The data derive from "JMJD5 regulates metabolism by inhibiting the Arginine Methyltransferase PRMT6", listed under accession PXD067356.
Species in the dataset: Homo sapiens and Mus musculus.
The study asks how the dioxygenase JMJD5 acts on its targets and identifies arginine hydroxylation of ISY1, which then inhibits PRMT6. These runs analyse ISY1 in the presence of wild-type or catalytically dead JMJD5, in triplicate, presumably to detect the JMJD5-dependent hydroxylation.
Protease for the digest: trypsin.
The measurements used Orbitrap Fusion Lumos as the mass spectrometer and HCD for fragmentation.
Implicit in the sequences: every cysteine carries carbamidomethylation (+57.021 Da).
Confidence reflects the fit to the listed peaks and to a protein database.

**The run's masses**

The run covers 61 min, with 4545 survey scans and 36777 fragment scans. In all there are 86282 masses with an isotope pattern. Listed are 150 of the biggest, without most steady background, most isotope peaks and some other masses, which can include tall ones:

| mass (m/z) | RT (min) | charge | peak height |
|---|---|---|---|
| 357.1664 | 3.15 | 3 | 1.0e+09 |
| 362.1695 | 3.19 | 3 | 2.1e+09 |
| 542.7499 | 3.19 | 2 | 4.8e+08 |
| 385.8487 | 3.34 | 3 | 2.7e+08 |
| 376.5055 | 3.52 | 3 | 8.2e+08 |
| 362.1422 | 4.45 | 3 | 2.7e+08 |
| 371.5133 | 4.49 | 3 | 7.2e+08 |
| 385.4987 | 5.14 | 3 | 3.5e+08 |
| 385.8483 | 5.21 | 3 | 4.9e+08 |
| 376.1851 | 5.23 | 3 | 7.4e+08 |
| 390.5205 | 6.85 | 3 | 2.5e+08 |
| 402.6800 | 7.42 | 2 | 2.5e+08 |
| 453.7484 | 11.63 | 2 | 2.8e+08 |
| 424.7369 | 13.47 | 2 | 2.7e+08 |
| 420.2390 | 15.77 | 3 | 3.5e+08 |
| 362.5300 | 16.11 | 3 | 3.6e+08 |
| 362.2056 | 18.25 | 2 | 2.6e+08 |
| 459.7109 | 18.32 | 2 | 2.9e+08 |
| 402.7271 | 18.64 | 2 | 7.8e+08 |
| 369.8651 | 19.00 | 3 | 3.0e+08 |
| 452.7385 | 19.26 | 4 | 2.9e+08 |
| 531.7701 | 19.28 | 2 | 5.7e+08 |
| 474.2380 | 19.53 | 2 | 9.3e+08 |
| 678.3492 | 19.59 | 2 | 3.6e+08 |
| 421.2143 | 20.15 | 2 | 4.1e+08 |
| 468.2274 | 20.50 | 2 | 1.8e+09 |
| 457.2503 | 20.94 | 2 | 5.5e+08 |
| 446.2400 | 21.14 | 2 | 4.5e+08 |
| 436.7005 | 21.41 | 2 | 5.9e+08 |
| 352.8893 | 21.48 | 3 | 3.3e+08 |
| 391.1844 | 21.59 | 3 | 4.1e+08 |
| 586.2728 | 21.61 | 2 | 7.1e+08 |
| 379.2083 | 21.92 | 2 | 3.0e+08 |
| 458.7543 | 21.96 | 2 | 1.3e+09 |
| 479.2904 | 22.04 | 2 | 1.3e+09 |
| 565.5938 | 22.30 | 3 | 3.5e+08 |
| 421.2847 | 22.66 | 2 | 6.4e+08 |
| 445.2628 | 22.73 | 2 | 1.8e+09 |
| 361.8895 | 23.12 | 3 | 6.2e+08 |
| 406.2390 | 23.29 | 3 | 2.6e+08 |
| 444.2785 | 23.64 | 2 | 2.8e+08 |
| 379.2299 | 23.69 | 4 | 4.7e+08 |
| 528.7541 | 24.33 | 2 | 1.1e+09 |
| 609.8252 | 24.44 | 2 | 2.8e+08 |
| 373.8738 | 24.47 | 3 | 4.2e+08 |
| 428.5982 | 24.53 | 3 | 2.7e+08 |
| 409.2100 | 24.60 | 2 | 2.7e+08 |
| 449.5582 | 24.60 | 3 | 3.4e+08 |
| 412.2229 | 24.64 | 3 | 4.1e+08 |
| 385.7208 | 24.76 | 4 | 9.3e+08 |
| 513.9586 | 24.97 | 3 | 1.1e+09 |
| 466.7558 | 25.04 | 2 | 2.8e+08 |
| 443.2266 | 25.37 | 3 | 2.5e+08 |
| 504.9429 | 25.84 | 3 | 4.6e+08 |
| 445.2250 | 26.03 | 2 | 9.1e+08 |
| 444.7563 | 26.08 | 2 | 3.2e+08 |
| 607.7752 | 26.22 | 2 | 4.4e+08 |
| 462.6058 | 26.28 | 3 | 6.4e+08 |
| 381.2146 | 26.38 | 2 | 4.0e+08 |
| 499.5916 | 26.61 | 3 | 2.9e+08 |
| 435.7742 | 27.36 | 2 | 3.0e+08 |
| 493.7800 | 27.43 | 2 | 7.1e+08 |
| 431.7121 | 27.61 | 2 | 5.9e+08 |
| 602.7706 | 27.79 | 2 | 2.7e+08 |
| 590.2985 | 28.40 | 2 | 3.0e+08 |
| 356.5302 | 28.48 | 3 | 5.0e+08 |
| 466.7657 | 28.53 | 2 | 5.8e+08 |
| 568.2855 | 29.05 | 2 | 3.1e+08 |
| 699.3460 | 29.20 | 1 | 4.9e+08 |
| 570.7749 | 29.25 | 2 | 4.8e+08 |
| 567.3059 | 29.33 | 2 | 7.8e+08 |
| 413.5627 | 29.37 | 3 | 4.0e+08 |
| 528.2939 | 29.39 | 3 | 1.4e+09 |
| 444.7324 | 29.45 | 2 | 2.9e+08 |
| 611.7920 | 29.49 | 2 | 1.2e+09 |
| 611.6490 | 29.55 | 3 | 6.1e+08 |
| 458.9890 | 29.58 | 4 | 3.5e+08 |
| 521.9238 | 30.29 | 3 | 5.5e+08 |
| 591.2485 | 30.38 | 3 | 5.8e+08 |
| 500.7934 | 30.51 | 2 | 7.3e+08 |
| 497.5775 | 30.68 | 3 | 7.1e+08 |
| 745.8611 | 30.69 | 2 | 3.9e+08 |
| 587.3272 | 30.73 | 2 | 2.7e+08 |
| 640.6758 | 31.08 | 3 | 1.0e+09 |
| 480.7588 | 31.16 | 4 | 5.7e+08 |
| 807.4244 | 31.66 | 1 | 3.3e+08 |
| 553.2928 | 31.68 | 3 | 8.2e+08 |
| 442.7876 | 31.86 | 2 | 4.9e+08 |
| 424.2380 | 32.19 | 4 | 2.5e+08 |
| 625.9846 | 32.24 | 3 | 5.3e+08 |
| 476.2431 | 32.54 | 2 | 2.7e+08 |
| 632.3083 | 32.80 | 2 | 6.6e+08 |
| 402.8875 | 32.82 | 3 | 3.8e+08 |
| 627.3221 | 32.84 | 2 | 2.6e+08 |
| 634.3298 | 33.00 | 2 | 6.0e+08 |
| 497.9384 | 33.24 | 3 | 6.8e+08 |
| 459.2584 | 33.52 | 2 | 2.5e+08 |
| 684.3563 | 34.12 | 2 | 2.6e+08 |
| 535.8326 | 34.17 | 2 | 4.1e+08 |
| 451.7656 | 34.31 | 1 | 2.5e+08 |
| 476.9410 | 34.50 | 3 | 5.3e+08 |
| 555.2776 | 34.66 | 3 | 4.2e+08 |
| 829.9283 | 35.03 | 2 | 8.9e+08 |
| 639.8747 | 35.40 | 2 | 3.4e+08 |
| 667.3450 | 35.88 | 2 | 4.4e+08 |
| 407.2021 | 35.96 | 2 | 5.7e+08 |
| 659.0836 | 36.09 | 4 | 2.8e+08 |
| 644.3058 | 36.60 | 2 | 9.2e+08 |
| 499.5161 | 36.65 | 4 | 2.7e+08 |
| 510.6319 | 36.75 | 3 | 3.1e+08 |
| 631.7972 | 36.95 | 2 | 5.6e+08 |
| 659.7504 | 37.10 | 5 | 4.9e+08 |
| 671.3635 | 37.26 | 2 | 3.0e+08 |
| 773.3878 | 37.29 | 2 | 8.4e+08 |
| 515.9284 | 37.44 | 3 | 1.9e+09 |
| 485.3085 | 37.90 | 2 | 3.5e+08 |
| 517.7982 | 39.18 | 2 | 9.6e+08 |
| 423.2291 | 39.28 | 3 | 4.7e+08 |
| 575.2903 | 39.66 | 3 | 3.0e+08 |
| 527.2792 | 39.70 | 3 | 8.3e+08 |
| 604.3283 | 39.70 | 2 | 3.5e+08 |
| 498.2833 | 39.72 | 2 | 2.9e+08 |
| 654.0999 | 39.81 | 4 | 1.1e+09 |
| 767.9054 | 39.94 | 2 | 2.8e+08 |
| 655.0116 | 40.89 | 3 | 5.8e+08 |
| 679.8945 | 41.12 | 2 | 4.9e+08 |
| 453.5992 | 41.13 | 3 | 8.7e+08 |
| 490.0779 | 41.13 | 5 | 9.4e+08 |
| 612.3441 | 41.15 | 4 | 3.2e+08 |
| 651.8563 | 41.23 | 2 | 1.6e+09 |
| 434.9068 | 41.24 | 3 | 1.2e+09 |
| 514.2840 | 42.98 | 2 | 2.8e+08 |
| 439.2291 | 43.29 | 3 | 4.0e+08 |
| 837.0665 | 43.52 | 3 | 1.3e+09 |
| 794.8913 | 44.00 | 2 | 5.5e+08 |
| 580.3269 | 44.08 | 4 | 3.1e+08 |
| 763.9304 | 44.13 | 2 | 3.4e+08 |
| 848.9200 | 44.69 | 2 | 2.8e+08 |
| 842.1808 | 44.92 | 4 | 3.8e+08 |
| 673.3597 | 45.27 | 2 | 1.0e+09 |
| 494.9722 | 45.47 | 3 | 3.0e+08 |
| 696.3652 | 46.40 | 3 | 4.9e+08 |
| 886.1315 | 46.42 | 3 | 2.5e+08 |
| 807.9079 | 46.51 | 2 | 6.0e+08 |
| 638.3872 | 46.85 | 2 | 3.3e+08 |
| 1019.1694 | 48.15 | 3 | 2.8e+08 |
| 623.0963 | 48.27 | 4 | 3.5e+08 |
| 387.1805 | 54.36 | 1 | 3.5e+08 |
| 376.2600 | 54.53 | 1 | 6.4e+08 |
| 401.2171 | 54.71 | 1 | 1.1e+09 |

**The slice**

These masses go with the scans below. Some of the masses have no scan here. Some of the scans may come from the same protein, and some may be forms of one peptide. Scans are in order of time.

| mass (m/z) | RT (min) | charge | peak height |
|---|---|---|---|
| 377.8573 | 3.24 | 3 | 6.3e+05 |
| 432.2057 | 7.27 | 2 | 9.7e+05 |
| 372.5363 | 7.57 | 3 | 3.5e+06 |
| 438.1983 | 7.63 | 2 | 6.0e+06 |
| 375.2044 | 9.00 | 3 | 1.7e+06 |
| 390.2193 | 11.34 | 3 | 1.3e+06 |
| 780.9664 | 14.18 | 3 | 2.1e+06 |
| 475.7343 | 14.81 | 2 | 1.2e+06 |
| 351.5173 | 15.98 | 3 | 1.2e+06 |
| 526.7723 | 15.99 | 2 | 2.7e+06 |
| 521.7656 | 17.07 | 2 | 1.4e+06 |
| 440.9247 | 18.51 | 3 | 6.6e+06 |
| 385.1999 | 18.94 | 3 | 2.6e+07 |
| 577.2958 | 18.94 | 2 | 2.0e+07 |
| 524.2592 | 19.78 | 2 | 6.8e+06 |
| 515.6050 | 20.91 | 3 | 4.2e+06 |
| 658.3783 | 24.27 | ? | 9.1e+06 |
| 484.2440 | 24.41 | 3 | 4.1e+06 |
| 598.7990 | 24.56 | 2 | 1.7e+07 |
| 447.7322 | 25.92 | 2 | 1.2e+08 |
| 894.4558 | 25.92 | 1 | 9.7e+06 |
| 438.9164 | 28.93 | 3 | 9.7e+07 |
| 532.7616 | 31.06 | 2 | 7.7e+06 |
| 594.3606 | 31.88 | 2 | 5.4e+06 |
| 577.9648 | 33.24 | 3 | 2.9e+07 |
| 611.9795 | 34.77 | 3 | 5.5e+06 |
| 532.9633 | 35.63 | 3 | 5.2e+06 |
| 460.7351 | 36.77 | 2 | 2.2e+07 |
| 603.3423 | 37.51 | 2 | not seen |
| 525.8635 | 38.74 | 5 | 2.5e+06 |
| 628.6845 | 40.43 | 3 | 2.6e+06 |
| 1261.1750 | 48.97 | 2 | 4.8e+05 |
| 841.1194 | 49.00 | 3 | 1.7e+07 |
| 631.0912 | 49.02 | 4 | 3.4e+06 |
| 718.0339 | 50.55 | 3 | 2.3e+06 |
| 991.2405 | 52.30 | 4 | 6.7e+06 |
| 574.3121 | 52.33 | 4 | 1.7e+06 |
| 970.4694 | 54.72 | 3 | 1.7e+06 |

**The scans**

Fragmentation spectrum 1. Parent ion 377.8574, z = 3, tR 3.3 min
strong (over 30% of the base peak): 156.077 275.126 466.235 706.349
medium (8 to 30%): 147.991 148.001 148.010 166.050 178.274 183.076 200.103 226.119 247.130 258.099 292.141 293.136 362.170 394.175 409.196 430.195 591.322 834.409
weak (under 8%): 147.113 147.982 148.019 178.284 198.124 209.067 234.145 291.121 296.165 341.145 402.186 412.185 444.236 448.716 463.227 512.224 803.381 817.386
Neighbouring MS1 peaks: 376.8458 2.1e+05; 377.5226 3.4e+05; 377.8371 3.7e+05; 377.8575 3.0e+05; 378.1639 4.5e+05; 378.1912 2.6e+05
Identified fragments:
706.349 → y7
466.235 → y9++
834.409 → y8
183.076 → b2-NH3
200.103 → b2
591.322 → y6
409.196 → y8-NH3++
817.386 → y8-NH3
341.145 → PQD internal
296.165 → y6++
234.145 → y2
147.113 → y1
412.185 → b8-NH3++
Candidate sequences:
1. AQPQDSRGGSK with an M+1 precursor, probability 99%
Source protein: Splicing factor 3B subunit 2 (SF3B2, Q13435)

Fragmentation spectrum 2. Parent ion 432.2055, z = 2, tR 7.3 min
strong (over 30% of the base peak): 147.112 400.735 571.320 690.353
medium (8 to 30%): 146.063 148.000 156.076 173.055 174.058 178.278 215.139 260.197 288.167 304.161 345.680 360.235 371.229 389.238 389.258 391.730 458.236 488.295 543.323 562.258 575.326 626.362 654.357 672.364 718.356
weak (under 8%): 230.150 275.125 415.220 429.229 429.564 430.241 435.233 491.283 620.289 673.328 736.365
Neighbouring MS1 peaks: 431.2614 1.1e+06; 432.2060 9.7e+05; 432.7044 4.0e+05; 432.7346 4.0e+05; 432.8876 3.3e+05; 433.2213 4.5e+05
Identified fragments:
690.353 → y6
147.112 → y1
575.326 → y5
146.063 → a1
174.058 → b1
288.167 → y5++
345.680 → y6++
488.295 → y4
360.235 → y3
673.328 → y6-NH3
Candidate sequences:
1. (+42.01)-MDSQGRK, probability 99%
Source protein: Actin-related protein 2 (ACTR2, P61160)

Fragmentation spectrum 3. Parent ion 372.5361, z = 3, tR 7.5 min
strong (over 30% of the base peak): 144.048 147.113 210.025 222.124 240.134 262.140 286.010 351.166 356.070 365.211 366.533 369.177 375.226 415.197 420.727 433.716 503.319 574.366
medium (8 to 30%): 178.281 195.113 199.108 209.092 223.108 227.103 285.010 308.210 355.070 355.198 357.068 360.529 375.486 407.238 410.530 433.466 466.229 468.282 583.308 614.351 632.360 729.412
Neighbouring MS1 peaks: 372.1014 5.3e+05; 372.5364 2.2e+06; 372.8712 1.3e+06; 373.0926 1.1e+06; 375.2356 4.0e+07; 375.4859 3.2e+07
Identified fragments:
240.134 → b2-H2O
369.177 → b3-H2O
366.533 → prec-H2O+++
262.140 → y2
375.226 → y3
147.113 → y1
365.211 → y6++
420.727 → y7-H2O++
503.319 → y4
227.103 → EP internal
466.229 → b4-H2O
583.308 → PEKLD internal
632.360 → y5
355.198 → KEP internal
729.412 → y6
199.108 → EP-CO internal
209.092 → EP-H2O internal
614.351 → y5-H2O
468.282 → PEKL internal
Candidate sequences:
1. EKEPEKLDK, probability 99%
Source protein: Splicing factor 3B subunit 2 (SF3B2, Q13435)

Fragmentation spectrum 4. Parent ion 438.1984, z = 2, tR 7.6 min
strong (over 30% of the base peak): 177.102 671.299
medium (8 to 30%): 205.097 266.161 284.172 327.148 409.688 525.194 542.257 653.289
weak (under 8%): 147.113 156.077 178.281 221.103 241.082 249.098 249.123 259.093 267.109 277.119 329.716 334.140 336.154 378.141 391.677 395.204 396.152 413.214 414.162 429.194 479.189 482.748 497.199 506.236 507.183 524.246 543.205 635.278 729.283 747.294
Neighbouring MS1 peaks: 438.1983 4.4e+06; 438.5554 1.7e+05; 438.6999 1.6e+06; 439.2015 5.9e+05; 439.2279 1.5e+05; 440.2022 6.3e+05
Identified fragments:
177.102 → a2
671.299 → y5
653.289 → y5-H2O
542.257 → y4
284.172 → y2
205.097 → b2
525.194 → EEEH internal
327.148 → y5-H2O++
266.161 → y2-H2O
409.688 → y6++
524.246 → y4-H2O
413.214 → y3
395.204 → y3-H2O
147.113 → y1
396.152 → EEH internal
267.109 → EH internal
249.123 → FE-CO internal
249.098 → EH-H2O internal
277.119 → FE internal
378.141 → EEH-H2O internal
336.154 → y5++
241.082 → EE-H2O internal
259.093 → EE internal
334.140 → b3
429.194 → prec-H2O++
729.283 → b6
Candidate sequences:
1. GFEEEHK, probability 99%
Source protein: Splicing factor 3B subunit 2 (SF3B2, Q13435)

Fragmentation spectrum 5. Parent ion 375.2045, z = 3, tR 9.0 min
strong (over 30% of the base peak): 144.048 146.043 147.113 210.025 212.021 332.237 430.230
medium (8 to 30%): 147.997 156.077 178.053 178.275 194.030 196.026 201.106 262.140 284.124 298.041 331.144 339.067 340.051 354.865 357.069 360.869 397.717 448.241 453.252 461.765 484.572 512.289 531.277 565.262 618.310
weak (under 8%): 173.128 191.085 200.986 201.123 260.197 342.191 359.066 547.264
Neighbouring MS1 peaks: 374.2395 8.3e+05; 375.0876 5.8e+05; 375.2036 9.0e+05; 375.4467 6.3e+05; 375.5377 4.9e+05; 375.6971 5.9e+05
Identified fragments: -
Candidate sequences: no confident match

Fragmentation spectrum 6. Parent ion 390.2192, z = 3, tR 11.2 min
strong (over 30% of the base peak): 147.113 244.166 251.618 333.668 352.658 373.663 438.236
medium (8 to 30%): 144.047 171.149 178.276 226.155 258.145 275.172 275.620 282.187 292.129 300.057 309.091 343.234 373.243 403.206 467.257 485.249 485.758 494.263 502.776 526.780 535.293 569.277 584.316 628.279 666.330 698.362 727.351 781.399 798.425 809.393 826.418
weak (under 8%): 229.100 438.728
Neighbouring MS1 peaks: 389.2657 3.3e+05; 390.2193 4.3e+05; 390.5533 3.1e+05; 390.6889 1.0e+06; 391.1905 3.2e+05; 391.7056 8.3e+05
Identified fragments:
244.166 → y2
147.113 → y1
826.418 → b7
171.149 → a2
226.155 → y2-H2O
798.425 → a7
535.293 → y9++
584.316 → b5
485.249 → VRND internal
698.362 → b6
809.393 → b7-NH3
526.780 → y9-NH3++
343.234 → y3
485.758 → y8++
Candidate sequences:
1. VVRNDNQVPK, probability 99%
Source protein: RPA-related protein RADX (RADX, Q6NSI4)

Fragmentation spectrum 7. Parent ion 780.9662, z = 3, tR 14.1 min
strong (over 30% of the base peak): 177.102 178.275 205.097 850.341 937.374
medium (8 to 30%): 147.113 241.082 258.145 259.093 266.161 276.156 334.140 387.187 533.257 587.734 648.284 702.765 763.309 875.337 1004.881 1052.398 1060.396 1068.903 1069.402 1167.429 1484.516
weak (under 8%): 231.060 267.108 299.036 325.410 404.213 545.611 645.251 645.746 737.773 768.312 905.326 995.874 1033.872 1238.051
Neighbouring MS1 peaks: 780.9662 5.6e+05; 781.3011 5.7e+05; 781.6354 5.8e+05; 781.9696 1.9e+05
Compared with scan 4, this peptide measures about 1465.49 Da heavier. The peaks in common include scan 4's b2, b3 and y1. Moved by the same mass, divided by the ion's charge: scan 4's y5++ to 1068.903 (y18++ here).
Identified fragments:
177.102 → a2
850.341 → y7
937.374 → y8
205.097 → b2
1052.398 → y9
763.309 → y6
1069.402 → y18++ 13C
533.257 → y4
648.284 → y5
276.156 → y2
147.113 → y1
702.765 → b12++
1068.903 → y18++
334.140 → b3
1060.396 → y18-NH3++
1167.429 → y10
258.145 → y2-H2O
259.093 → EE internal
875.337 → y15++
1484.516 → y13
587.734 → b10++
266.161 → HK internal
387.187 → y3-NH3
241.082 → EE-H2O internal
267.108 → EH internal
404.213 → y3
995.874 → y17-NH3++
231.060 → DD internal
645.251 → b11++
Candidate sequences:
1. GFEEEHKDSDDDSSDDEQEK, probability 99%
Source protein: Splicing factor 3B subunit 2 (SF3B2, Q13435)

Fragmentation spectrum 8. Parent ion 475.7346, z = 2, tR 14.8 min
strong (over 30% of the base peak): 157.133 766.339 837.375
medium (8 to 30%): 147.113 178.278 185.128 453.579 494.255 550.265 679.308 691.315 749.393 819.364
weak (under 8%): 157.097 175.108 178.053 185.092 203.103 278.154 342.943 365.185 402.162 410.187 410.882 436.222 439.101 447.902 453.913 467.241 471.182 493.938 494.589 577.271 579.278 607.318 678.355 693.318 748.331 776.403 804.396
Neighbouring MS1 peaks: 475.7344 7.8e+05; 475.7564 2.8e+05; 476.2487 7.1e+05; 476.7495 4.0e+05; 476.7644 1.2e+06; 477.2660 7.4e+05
Identified fragments:
766.339 → y7
837.375 → y8
157.133 → a2
185.128 → b2
550.265 → y5
679.308 → y6
147.113 → y1
819.364 → y8-H2O
365.185 → y3
436.222 → y4
748.331 → y7-H2O
278.154 → y2
402.162 → ASEN internal
410.187 → y8-H2O++
Candidate sequences:
1. LASENASMK, probability 99%
Source protein: Transcription factor MafG (MAFG, O15525)

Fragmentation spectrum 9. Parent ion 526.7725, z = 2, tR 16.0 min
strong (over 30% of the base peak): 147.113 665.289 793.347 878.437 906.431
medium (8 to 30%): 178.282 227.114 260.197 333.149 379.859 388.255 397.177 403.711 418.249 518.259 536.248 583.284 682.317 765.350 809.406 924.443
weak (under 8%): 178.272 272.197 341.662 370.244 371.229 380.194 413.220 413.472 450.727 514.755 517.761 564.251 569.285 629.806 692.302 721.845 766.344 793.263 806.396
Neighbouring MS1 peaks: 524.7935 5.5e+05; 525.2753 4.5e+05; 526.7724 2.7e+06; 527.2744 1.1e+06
Identified fragments:
793.347 → b6
906.431 → b7
665.289 → b5
878.437 → a7
147.113 → y1
260.197 → y2
518.259 → prec-NH3++
397.177 → b6++
809.406 → y6
388.255 → y3
765.350 → a6
227.114 → b2-NH3
333.149 → b5++
536.248 → b4
371.229 → y3-NH3
370.244 → y3-H2O
Candidate sequences:
1. SREYEQLK, probability 99%
Source protein: TBC1 domain family member 25 (TBC1D25, Q3MII6)

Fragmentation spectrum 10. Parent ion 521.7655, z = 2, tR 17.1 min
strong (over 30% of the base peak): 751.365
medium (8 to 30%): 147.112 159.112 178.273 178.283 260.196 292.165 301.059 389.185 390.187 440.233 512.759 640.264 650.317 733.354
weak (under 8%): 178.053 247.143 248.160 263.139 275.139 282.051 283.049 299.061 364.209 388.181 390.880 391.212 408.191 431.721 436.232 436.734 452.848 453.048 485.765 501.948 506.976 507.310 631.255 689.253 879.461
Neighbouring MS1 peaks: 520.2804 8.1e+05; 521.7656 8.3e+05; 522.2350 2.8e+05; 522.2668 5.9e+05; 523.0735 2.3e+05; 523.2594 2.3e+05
Identified fragments:
751.365 → y6
292.165 → b2
512.759 → prec-H2O++
650.317 → y5
389.185 → b6-H2O++
440.233 → y7++
147.112 → y1
733.354 → y6-H2O
408.191 → y3
879.461 → y7
248.160 → y2
431.721 → y7-NH3++
275.139 → b2-NH3
Candidate sequences:
1. YKTELCTK, probability 99%
Source protein: Protein MIS12 homolog (MIS12, Q9H081)

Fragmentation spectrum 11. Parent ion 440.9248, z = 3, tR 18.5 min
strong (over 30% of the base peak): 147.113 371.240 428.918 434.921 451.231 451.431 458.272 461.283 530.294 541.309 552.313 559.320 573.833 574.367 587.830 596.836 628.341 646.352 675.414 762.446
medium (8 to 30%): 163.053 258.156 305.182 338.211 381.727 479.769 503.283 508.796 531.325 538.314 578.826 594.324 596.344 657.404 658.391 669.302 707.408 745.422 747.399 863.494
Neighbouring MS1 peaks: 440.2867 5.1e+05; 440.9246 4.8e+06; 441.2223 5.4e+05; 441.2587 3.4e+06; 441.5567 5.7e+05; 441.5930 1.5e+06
Identified fragments:
573.833 → y11-H2O++
762.446 → y7
675.414 → y6
587.830 → b11++
458.272 → b4
559.320 → b5
371.240 → b3
574.367 → y5
552.313 → b10++
541.309 → b5-H2O
147.113 → y1
434.921 → prec-H2O+++
646.352 → b6
461.283 → y4
628.341 → b6-H2O
508.796 → b9++
381.727 → y7++
338.211 → y6++
657.404 → y6-H2O
863.494 → y8
658.391 → y6-NH3
745.422 → y7-NH3
747.399 → b7
531.325 → a5
578.826 → b11-H2O++
258.156 → b2
305.182 → y3
Candidate sequences:
1. RTLSTSTLRSAK, probability 99%
Source protein: Little elongation complex subunit 1 (ICE1, Q9Y2F5)

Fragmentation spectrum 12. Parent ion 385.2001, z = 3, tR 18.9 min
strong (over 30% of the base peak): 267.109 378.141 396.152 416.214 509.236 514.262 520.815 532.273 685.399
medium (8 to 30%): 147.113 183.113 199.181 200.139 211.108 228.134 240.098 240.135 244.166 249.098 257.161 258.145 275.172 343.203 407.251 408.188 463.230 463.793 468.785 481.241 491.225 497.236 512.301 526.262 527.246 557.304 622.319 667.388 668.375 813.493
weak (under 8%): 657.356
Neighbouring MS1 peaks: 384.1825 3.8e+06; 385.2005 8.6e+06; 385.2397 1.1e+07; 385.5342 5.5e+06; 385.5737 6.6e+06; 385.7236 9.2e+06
Identified fragments:
396.152 → b3
509.236 → b4
378.141 → b3-H2O
514.262 → y4-H2O
267.109 → b2
532.273 → y4
249.098 → b2-H2O
491.225 → b4-H2O
258.145 → y2-NH3
147.113 → y1
622.319 → b5
257.161 → y2-H2O
275.172 → y2
481.241 → a4
Candidate sequences:
1. EHELLEQQK, probability 99%
Source protein: Splicing factor 3B subunit 2 (SF3B2, Q13435)

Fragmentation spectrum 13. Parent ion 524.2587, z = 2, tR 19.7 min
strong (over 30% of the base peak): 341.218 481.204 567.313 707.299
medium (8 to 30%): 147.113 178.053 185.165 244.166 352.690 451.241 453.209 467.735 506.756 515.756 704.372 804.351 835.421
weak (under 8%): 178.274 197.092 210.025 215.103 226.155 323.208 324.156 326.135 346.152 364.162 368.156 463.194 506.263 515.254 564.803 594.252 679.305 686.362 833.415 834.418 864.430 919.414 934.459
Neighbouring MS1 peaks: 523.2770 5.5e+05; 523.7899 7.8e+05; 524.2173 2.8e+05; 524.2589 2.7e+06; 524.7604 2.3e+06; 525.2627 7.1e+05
Identified fragments:
341.218 → y3
707.299 → b6
481.204 → b4
567.313 → y5
244.166 → y2
467.735 → y8++
804.351 → b7
352.690 → y6++
147.113 → y1
704.372 → y6
453.209 → a4
226.155 → y2-H2O
215.103 → b2
326.135 → b3-H2O
515.254 → prec-H2O++
463.194 → b4-H2O
197.092 → b2-H2O
679.305 → a6
833.415 → y7
323.208 → y3-H2O
346.152 → EHP-H2O internal
686.362 → y6-H2O
324.156 → PEP internal
934.459 → y8
368.156 → TEH internal
364.162 → EHP internal
Candidate sequences:
1. (+42.01)-ATEHPEPPK, probability 99%
Source protein: Splicing factor 3B subunit 2 (SF3B2, Q13435)

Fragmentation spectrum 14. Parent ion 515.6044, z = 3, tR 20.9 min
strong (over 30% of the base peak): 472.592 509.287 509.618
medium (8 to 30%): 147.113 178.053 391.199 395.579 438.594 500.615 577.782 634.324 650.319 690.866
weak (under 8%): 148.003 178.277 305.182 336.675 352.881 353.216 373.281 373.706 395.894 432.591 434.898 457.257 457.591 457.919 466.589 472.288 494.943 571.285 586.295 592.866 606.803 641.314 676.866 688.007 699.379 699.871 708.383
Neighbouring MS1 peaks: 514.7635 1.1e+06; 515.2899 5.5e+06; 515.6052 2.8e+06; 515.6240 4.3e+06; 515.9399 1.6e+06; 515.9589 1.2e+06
Identified fragments:
147.113 → y1
650.319 → b12++
641.314 → b12-H2O++
606.803 → b11++
571.285 → b4
Candidate sequences:
1. REREAAEEGLASVK, probability 90%
Source protein: Isoform 3 of Zinc finger protein 839 (ZNF839, A8K0R7-5) (or a close relative)

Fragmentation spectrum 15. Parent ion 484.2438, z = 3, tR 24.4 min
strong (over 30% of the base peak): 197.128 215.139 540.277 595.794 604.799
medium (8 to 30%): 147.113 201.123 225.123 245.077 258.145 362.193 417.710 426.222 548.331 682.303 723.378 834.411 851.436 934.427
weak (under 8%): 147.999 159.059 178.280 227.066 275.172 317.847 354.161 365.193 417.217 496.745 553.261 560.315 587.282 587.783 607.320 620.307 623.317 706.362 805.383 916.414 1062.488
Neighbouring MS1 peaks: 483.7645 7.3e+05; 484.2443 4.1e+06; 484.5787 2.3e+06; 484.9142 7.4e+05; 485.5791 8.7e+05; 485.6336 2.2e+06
Identified fragments:
604.799 → y9++
595.794 → y9-H2O++
540.277 → y8++
215.139 → a2
723.378 → y5
851.436 → y6
426.222 → y6++
147.113 → y1
225.123 → b2-H2O
417.710 → y6-NH3++
245.077 → ED internal
362.193 → y5++
834.411 → y6-NH3
258.145 → y2-NH3
560.315 → y4
227.066 → ED-H2O internal
417.217 → y6-H2O++
275.172 → y2
Candidate sequences:
1. EIEDLQYREQK, probability 99%
Source protein: RPA-related protein RADX (RADX, Q6NSI4)

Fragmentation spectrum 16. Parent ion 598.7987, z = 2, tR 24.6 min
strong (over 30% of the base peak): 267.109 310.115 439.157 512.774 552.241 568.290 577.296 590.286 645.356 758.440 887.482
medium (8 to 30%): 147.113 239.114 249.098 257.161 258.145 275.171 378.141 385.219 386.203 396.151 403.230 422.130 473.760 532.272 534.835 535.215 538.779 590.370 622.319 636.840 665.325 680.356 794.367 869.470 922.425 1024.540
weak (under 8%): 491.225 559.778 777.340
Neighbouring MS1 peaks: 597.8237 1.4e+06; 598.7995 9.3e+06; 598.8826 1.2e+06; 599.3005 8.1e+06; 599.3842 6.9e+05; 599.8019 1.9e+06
Compared with scan 12, the neutral mass is about 43.00 Da heavier. The peaks in common include scan 12's y1, y2 and y4. Shifted by that mass: scan 12's b2 to 310.115, b3 to 439.157, b4 to 552.241, b5 to 665.325.
Identified fragments:
512.774 → y8++
887.482 → y7
758.440 → y6
590.286 → prec-NH3++
439.157 → b3
645.356 → y5
552.241 → b4
267.109 → HE internal
310.115 → b2
532.272 → y4
794.367 → b6
665.325 → b5
249.098 → HE-H2O internal
147.113 → y1
258.145 → y2-NH3
386.203 → y3-NH3
275.171 → y2
922.425 → b7
403.230 → y3
385.219 → y3-H2O
257.161 → y2-H2O
869.470 → y7-H2O
239.114 → HE-CO internal
1024.540 → y8
Candidate sequences:
1. (+43.01)-EHELLEQQK, probability 90%
Source protein: Splicing factor 3B subunit 2 (SF3B2, Q13435)

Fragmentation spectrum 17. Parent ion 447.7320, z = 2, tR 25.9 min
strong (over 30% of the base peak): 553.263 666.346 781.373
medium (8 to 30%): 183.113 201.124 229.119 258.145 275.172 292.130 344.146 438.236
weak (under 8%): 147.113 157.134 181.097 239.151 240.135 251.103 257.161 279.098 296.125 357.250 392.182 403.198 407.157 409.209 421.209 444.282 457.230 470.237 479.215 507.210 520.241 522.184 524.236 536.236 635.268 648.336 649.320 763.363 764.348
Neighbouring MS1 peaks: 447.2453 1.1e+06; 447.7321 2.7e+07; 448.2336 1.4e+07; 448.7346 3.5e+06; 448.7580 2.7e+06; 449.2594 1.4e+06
Identified fragments:
781.373 → y6
666.346 → y5
553.263 → y4
229.119 → b2
201.124 → a2
438.236 → y3
344.146 → DID internal
275.172 → y2
258.145 → y2-NH3
292.130 → YQ internal
257.161 → y2-H2O
507.210 → DIDY internal
251.103 → DY-CO internal
147.113 → y1
764.348 → y6-NH3
279.098 → DY internal
407.157 → DYQ internal
392.182 → IDY internal
763.363 → y6-H2O
536.236 → y4-NH3
520.241 → IDYQ internal
649.320 → y5-NH3
421.209 → y3-NH3
648.336 → y5-H2O
457.230 → b4
Candidate sequences:
1. IDIDYQK, probability 99%
Source protein: Splicing factor 3B subunit 2 (SF3B2, Q13435)

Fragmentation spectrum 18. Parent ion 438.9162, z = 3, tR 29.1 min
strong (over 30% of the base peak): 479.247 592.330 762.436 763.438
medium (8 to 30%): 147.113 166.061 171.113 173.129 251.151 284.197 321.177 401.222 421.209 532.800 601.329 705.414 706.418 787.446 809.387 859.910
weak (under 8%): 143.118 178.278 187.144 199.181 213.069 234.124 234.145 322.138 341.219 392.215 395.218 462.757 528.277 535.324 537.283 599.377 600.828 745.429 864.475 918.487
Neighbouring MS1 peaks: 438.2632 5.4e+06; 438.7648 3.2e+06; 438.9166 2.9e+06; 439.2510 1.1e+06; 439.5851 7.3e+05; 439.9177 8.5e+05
Identified fragments:
592.330 → y10-H2O++
401.222 → y10+++
147.113 → y1
532.800 → y9++
601.329 → y10++
251.151 → b2
864.475 → y7
Candidate sequences:
1. IHSLPRSVFMK, probability 90%
Source protein: Little elongation complex subunit 1 (ICE1, Q9Y2F5)
Likely interfering peptide: IGLLSASSK [z=2] - b2 171.113, y2 234.145, b3 284.197, y3 321.177, y4 392.215, y5 479.247, y7 705.414, y8 762.436

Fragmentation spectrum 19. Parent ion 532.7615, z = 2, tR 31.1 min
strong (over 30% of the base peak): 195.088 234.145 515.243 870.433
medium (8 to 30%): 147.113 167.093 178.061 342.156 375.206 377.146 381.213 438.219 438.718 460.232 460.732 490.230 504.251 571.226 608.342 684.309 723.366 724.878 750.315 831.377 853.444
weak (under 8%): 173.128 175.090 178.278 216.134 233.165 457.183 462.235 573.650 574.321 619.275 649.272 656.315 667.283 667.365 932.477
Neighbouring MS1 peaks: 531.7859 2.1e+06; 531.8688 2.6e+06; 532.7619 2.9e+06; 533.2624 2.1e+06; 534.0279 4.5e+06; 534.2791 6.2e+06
Identified fragments:
870.433 → y7
195.088 → b2
234.145 → y2
684.309 → b6
167.093 → a2
723.366 → y6
147.113 → y1
381.213 → y3
504.251 → y8++
375.206 → NLF internal
490.230 → FDNL internal
608.342 → y5
342.156 → b3
377.146 → FDN internal
831.377 → b7
571.226 → b5
216.134 → y2-H2O
656.315 → a6
462.235 → NLFS internal
457.183 → b4
667.283 → b6-NH3
Candidate sequences:
1. GHFDNLFSK, probability 99%
Source protein: Protein MIS12 homolog (MIS12, Q9H081)

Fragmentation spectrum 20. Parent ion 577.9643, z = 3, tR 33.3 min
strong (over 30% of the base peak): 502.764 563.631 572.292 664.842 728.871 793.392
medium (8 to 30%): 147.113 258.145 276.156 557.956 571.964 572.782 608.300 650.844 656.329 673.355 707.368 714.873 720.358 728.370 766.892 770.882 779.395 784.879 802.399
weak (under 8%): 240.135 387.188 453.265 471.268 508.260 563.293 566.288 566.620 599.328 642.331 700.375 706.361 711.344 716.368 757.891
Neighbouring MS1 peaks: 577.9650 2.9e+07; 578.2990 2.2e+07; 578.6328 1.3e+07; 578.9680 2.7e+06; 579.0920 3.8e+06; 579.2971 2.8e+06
Identified fragments:
572.292 → prec-NH3+++
728.871 → b12++
793.392 → b13++
664.842 → b11++
502.764 → y8++
728.370 → b6
784.879 → b13-NH3++
608.300 → b10++
147.113 → y1
720.358 → b12-NH3++
258.145 → y2-H2O
571.964 → prec-H2O+++
276.156 → y2
707.368 → y12-H2O++
656.329 → b11-NH3++
766.892 → y13++
572.782 → b9++
471.268 → b4
757.891 → y13-H2O++
387.188 → y3-NH3
711.344 → b6-NH3
700.375 → a6
716.368 → y12++
508.260 → b8++
599.328 → b5
Candidate sequences:
1. (+43.01)-RTGIQEMREALQEK, probability 80%
Source protein: Splicing factor 3B subunit 2 (SF3B2, Q13435), if the peptide is right

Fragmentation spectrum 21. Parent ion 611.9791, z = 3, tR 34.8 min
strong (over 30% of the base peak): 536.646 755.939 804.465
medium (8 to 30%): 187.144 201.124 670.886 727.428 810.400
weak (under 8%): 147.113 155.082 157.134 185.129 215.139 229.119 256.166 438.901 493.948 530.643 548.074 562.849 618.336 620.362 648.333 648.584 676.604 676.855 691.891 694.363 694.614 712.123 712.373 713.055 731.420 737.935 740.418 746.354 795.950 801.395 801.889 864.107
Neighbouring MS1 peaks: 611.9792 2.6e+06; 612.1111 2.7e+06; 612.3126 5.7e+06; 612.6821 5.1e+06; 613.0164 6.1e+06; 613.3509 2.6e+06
Identified fragments:
810.400 → y12++
187.144 → a2
801.889 → y12-NH3++
618.336 → y4
215.139 → b2
147.113 → y1
731.420 → y5
801.395 → y12-H2O++
Candidate sequences:
1. TISDRWESQLWREK, probability 90%
Source protein: RPA-related protein RADX (RADX, Q6NSI4)

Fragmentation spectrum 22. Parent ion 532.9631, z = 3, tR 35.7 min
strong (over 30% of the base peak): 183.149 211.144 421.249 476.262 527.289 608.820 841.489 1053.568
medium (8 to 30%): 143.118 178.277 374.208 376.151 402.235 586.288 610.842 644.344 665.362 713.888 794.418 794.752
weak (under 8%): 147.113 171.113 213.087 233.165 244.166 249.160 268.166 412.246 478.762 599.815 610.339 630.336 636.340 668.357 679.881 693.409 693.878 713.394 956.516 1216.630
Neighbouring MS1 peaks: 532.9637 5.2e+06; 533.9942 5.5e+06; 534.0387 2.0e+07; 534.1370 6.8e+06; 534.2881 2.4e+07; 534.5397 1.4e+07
Identified fragments:
421.249 → y8++
608.820 → y11++
527.289 → y10++
476.262 → y13+++
211.144 → LP internal
183.149 → LP-CO internal
841.489 → y8
1053.568 → y10
713.888 → y13++
143.118 → a2
374.208 → PLY internal
665.362 → y12++
586.288 → PLYPD internal
376.151 → YPD internal
402.235 → y4
147.113 → y1
956.516 → y9
213.087 → PD internal
171.113 → b2
1216.630 → y11
478.762 → y9++
412.246 → y8-H2O++
599.815 → y11-H2O++
268.166 → b3
Candidate sequences:
1. GLPLYPDPSRVPGTK, probability 99%
Source protein: Uncharacterized protein FLJ45252 (Q6ZSR9)

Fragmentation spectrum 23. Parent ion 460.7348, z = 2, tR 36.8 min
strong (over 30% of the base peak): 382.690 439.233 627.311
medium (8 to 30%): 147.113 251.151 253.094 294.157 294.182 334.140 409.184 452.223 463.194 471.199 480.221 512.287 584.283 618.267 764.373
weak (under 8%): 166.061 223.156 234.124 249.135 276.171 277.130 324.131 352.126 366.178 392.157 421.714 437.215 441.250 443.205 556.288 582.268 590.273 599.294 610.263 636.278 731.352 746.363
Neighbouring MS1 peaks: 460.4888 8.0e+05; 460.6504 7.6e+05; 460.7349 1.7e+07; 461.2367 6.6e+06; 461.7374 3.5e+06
Identified fragments:
382.690 → y6++
627.311 → y5
480.221 → b4
147.113 → y1
764.373 → y6
294.182 → y2
452.223 → prec-NH3++
471.199 → HDAF internal
512.287 → y4
409.184 → b3
334.140 → DAF internal
294.157 → b2
253.094 → HD internal
324.131 → HDA internal
441.250 → y3
746.363 → y6-H2O
276.171 → y2-H2O
Candidate sequences:
1. (+43.01)-LHDAFFK, probability 90%
Source protein: Splicing factor 3B subunit 2 (SF3B2, Q13435)

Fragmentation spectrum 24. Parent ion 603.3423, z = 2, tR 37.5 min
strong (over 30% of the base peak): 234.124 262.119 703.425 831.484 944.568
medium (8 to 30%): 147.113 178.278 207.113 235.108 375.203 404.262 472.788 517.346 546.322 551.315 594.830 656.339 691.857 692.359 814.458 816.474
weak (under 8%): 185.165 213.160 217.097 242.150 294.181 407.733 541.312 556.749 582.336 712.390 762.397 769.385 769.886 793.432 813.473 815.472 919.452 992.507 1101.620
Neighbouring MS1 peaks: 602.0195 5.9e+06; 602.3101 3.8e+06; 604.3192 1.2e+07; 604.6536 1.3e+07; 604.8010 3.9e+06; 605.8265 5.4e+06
Identified fragments:
831.484 → y6
234.124 → a2
944.568 → y7
703.425 → y5
262.119 → b2
375.203 → b3
517.346 → y4
472.788 → y7++
594.830 → prec-NH3++
404.262 → y3
814.458 → y6-NH3
147.113 → y1
546.322 → y8++
242.150 → IQ internal
541.312 → IQWI internal
813.473 → y6-H2O
407.733 → y6-NH3++
Candidate sequences:
1. NFIQWIRTK, probability 99%
Source protein: RPA-related protein RADX (RADX, Q6NSI4)

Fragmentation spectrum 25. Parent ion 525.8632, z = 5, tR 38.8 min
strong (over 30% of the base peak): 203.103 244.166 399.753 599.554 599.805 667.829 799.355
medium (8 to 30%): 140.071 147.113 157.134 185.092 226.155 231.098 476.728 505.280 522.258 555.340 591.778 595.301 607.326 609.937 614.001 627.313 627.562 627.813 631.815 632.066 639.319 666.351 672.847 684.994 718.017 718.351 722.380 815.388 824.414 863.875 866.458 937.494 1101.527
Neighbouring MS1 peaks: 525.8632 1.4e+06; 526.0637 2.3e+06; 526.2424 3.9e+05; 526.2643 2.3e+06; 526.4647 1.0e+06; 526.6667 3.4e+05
Identified fragments:
399.753 → y6++
203.103 → a2
244.166 → y2
672.847 → y10++
231.098 → b2
555.340 → WRLV internal
609.937 → b15+++
591.778 → b10++
722.380 → y11++
226.155 → y2-H2O
522.258 → prec-H2O^5
147.113 → y1
607.326 → y9++
Candidate sequences:
1. TESEAREIEHVMYHDWRLVPK, probability 90%
Source protein: Small ribosomal subunit protein mS34 (MRPS34, P82930)

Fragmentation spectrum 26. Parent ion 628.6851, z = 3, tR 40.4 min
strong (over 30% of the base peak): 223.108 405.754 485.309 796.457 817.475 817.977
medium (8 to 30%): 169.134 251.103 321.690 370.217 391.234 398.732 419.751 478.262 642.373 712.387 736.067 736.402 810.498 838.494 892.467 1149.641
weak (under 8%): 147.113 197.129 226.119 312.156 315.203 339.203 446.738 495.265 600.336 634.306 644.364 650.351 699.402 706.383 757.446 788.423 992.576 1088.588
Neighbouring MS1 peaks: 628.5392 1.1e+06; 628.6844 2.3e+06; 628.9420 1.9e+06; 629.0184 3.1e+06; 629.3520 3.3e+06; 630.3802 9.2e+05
Identified fragments:
796.457 → y7
223.108 → a2
485.309 → y4
817.977 → y14++ 13C
817.475 → y14++
642.373 → PFRIQ internal
892.467 → b7
169.134 → PV-CO internal
398.732 → y7++
251.103 → b2
992.576 → y9
226.119 → QP internal
1088.588 → b9
600.336 → y5
147.113 → y1
650.351 → PVDPQI internal
312.156 → PVD internal
495.265 → b8++
197.129 → PV internal
699.402 → y6
339.203 → IQP internal
446.738 → b7++
Candidate sequences:
1. SYPFRIQPVPVDPQIK, probability 99%
Source protein: RPA-related protein RADX (RADX, Q6NSI4)

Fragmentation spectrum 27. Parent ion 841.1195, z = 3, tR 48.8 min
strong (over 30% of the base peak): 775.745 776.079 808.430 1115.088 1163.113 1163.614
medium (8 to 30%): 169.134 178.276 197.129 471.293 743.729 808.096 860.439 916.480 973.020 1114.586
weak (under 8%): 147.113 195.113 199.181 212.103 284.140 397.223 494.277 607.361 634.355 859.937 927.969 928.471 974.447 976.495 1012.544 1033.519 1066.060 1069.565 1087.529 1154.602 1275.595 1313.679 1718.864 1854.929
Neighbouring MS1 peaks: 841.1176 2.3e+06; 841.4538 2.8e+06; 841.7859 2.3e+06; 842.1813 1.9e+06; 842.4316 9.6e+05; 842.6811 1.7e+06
Identified fragments:
1163.614 → y20++ 13C
776.079 → y20+++ 13C
1163.113 → y20++
808.430 → y21+++ 13C
1115.088 → y19++ 13C
775.745 → y20+++
808.096 → y21+++
169.134 → a2
1114.586 → y19++
471.293 → y4
197.129 → b2
916.480 → y16++
860.439 → y15++ 13C
973.020 → y17++
859.937 → y15++
1154.602 → y20-NH3++
1012.544 → y9
1066.060 → y18++
147.113 → y1
494.277 → PPWL internal
607.361 → PPWLI internal
397.223 → PWL internal
1718.864 → y15
634.355 → y5
1069.565 → y10
Candidate sequences:
1. VPPPWLIAMQRYGPPPSYPNLK, probability 99%
Source protein: Splicing factor 3B subunit 2 (SF3B2, Q13435)

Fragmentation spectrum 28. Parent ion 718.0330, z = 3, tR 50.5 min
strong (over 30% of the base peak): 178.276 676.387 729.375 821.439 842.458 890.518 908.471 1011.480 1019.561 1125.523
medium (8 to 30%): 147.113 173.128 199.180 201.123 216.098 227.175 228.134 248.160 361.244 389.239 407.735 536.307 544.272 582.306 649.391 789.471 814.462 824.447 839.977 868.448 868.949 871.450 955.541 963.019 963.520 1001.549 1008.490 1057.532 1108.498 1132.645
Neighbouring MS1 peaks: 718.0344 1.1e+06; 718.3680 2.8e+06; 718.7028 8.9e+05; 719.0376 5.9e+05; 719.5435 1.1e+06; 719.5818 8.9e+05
Identified fragments:
1019.561 → y9
676.387 → y6
890.518 → y8
789.471 → y7
216.098 → b2
147.113 → y1
544.272 → b5
248.160 → y2
1132.645 → y10
361.244 → y3
1001.549 → y9-H2O
Candidate sequences:
1. NTSQLTQCSLETLSEVLTK, probability 99%
Source protein: Little elongation complex subunit 1 (ICE1, Q9Y2F5)

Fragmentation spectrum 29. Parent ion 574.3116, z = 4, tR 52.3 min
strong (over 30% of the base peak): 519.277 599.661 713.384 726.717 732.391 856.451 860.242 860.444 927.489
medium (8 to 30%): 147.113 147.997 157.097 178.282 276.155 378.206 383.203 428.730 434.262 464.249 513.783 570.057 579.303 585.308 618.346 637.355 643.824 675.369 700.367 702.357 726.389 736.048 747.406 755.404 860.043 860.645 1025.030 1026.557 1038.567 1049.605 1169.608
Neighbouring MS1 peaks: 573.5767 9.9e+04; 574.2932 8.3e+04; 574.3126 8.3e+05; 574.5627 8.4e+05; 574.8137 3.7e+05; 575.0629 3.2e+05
Identified fragments:
732.391 → y20+++
927.489 → y9
713.384 → y19+++
599.661 → y16+++
856.451 → y8
519.277 → y5
643.824 → y12++
755.404 → y7
618.346 → y6
513.783 → y10++
637.355 → y17+++
378.206 → y7++
579.303 → y11++
1026.557 → y10
675.369 → y18+++
464.249 → y9++
147.113 → y1
157.097 → b2
383.203 → b7-NH3++
428.730 → y8++
276.155 → y2
700.367 → y13++
570.057 → prec-NH3++++
Candidate sequences:
1. VGNNLQRLLEMVATHVGSVEK, probability 99%
Source protein: Kinetochore protein NDC80 homolog (NDC80, O14777)

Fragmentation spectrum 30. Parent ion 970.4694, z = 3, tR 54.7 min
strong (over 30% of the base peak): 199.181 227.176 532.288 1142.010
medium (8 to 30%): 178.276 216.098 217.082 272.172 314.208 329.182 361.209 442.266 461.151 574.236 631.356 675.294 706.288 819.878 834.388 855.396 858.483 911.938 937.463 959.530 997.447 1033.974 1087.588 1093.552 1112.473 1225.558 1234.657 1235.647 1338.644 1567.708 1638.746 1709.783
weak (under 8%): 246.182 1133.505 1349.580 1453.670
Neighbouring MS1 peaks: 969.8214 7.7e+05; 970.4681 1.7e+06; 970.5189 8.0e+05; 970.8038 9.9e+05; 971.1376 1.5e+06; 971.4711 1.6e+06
Identified fragments: -
Candidate sequences: no confident match
Part of the spectrum fits: LISQIVSSITASLRFDGALNVDLTEFQTNLVPYPR [z=4] - b2 227.176, y2 272.172, b3 314.208, b4 442.266, y4 532.288, y5 631.356, y7 858.483, y8 959.530, y9 1087.588, y10 1234.657

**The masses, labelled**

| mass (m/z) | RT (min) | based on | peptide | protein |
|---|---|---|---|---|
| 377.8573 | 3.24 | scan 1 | AQPQDSRGGSK with an M+1 precursor | SF3B2 |
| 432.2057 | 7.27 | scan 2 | (+42.01)-MDSQGRK | ACTR2 |
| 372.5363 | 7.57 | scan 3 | EKEPEKLDK | SF3B2 |
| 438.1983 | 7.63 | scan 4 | GFEEEHK | SF3B2 |
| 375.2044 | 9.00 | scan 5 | unknown | - |
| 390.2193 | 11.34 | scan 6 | VVRNDNQVPK | RADX |
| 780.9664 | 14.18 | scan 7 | GFEEEHKDSDDDSSDDEQEK | SF3B2 |
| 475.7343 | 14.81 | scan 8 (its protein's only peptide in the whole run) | LASENASMK | MAFG (rests on one peptide) |
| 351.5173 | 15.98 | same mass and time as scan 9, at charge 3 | SREYEQLK | TBC1D25 |
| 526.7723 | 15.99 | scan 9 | SREYEQLK | TBC1D25 |
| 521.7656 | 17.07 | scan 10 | YKTELCTK | MIS12 |
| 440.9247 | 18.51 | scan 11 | RTLSTSTLRSAK | ICE1 |
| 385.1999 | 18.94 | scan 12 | EHELLEQQK | SF3B2 |
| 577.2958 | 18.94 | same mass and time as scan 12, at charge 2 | EHELLEQQK | SF3B2 |
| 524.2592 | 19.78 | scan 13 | (+42.01)-ATEHPEPPK | SF3B2 |
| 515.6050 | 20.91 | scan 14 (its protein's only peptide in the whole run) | REREAAEEGLASVK | ZNF839 (or a close relative) (rests on one peptide) |
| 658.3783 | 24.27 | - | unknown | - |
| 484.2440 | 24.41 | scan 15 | EIEDLQYREQK | RADX |
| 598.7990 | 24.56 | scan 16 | (+43.01)-EHELLEQQK | SF3B2 |
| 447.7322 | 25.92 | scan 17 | IDIDYQK | SF3B2 |
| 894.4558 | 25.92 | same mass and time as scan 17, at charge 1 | IDIDYQK | SF3B2 |
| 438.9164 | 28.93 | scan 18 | IHSLPRSVFMK | ICE1 |
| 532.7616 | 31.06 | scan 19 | GHFDNLFSK | MIS12 |
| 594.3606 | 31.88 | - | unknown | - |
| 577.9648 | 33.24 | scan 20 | (+43.01)-RTGIQEMREALQEK (uncertain) | SF3B2, if the peptide is right |
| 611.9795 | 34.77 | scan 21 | TISDRWESQLWREK | RADX |
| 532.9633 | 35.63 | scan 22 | GLPLYPDPSRVPGTK | Uncharacterized protein FLJ45252 (Q6ZSR9) |
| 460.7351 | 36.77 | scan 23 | (+43.01)-LHDAFFK | SF3B2 |
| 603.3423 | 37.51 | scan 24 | NFIQWIRTK | RADX |
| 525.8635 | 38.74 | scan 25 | TESEAREIEHVMYHDWRLVPK | MRPS34 |
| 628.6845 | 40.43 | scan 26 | SYPFRIQPVPVDPQIK | RADX |
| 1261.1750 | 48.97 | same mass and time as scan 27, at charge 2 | VPPPWLIAMQRYGPPPSYPNLK | SF3B2 |
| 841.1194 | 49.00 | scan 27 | VPPPWLIAMQRYGPPPSYPNLK | SF3B2 |
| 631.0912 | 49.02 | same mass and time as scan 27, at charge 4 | VPPPWLIAMQRYGPPPSYPNLK | SF3B2 |
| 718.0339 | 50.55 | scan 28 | NTSQLTQCSLETLSEVLTK | ICE1 |
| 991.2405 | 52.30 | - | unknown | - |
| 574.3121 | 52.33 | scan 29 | VGNNLQRLLEMVATHVGSVEK | NDC80 |
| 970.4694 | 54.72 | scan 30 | unknown | - |

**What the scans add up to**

- Scans 1, 3, 4, 7, 12, 13, 16, 17, 23 and 27: 9 peptides of Splicing factor 3B subunit 2 (SF3B2, Q13435). These scans cover residues 2-10, 174-182, 404-412, 423-442, 564-577, 628-649 and 878-888 of its 895 residues. Scan 20 may belong here too.
- Scans 6, 15, 21, 24 and 26: 5 peptides of RPA-related protein RADX (RADX, Q6NSI4). These scans cover residues 306-321, 445-454, 484-492, 538-548 and 675-688 of its 855 residues.
- Scans 10 and 19: 2 peptides of Protein MIS12 homolog (MIS12, Q9H081). These scans cover residues 73-81 and 128-135 of its 205 residues.
- Scans 11, 18 and 28: 3 peptides of Little elongation complex subunit 1 (ICE1, Q9Y2F5). These scans cover residues 735-745, 1247-1265 and 1835-1846 of its 2266 residues.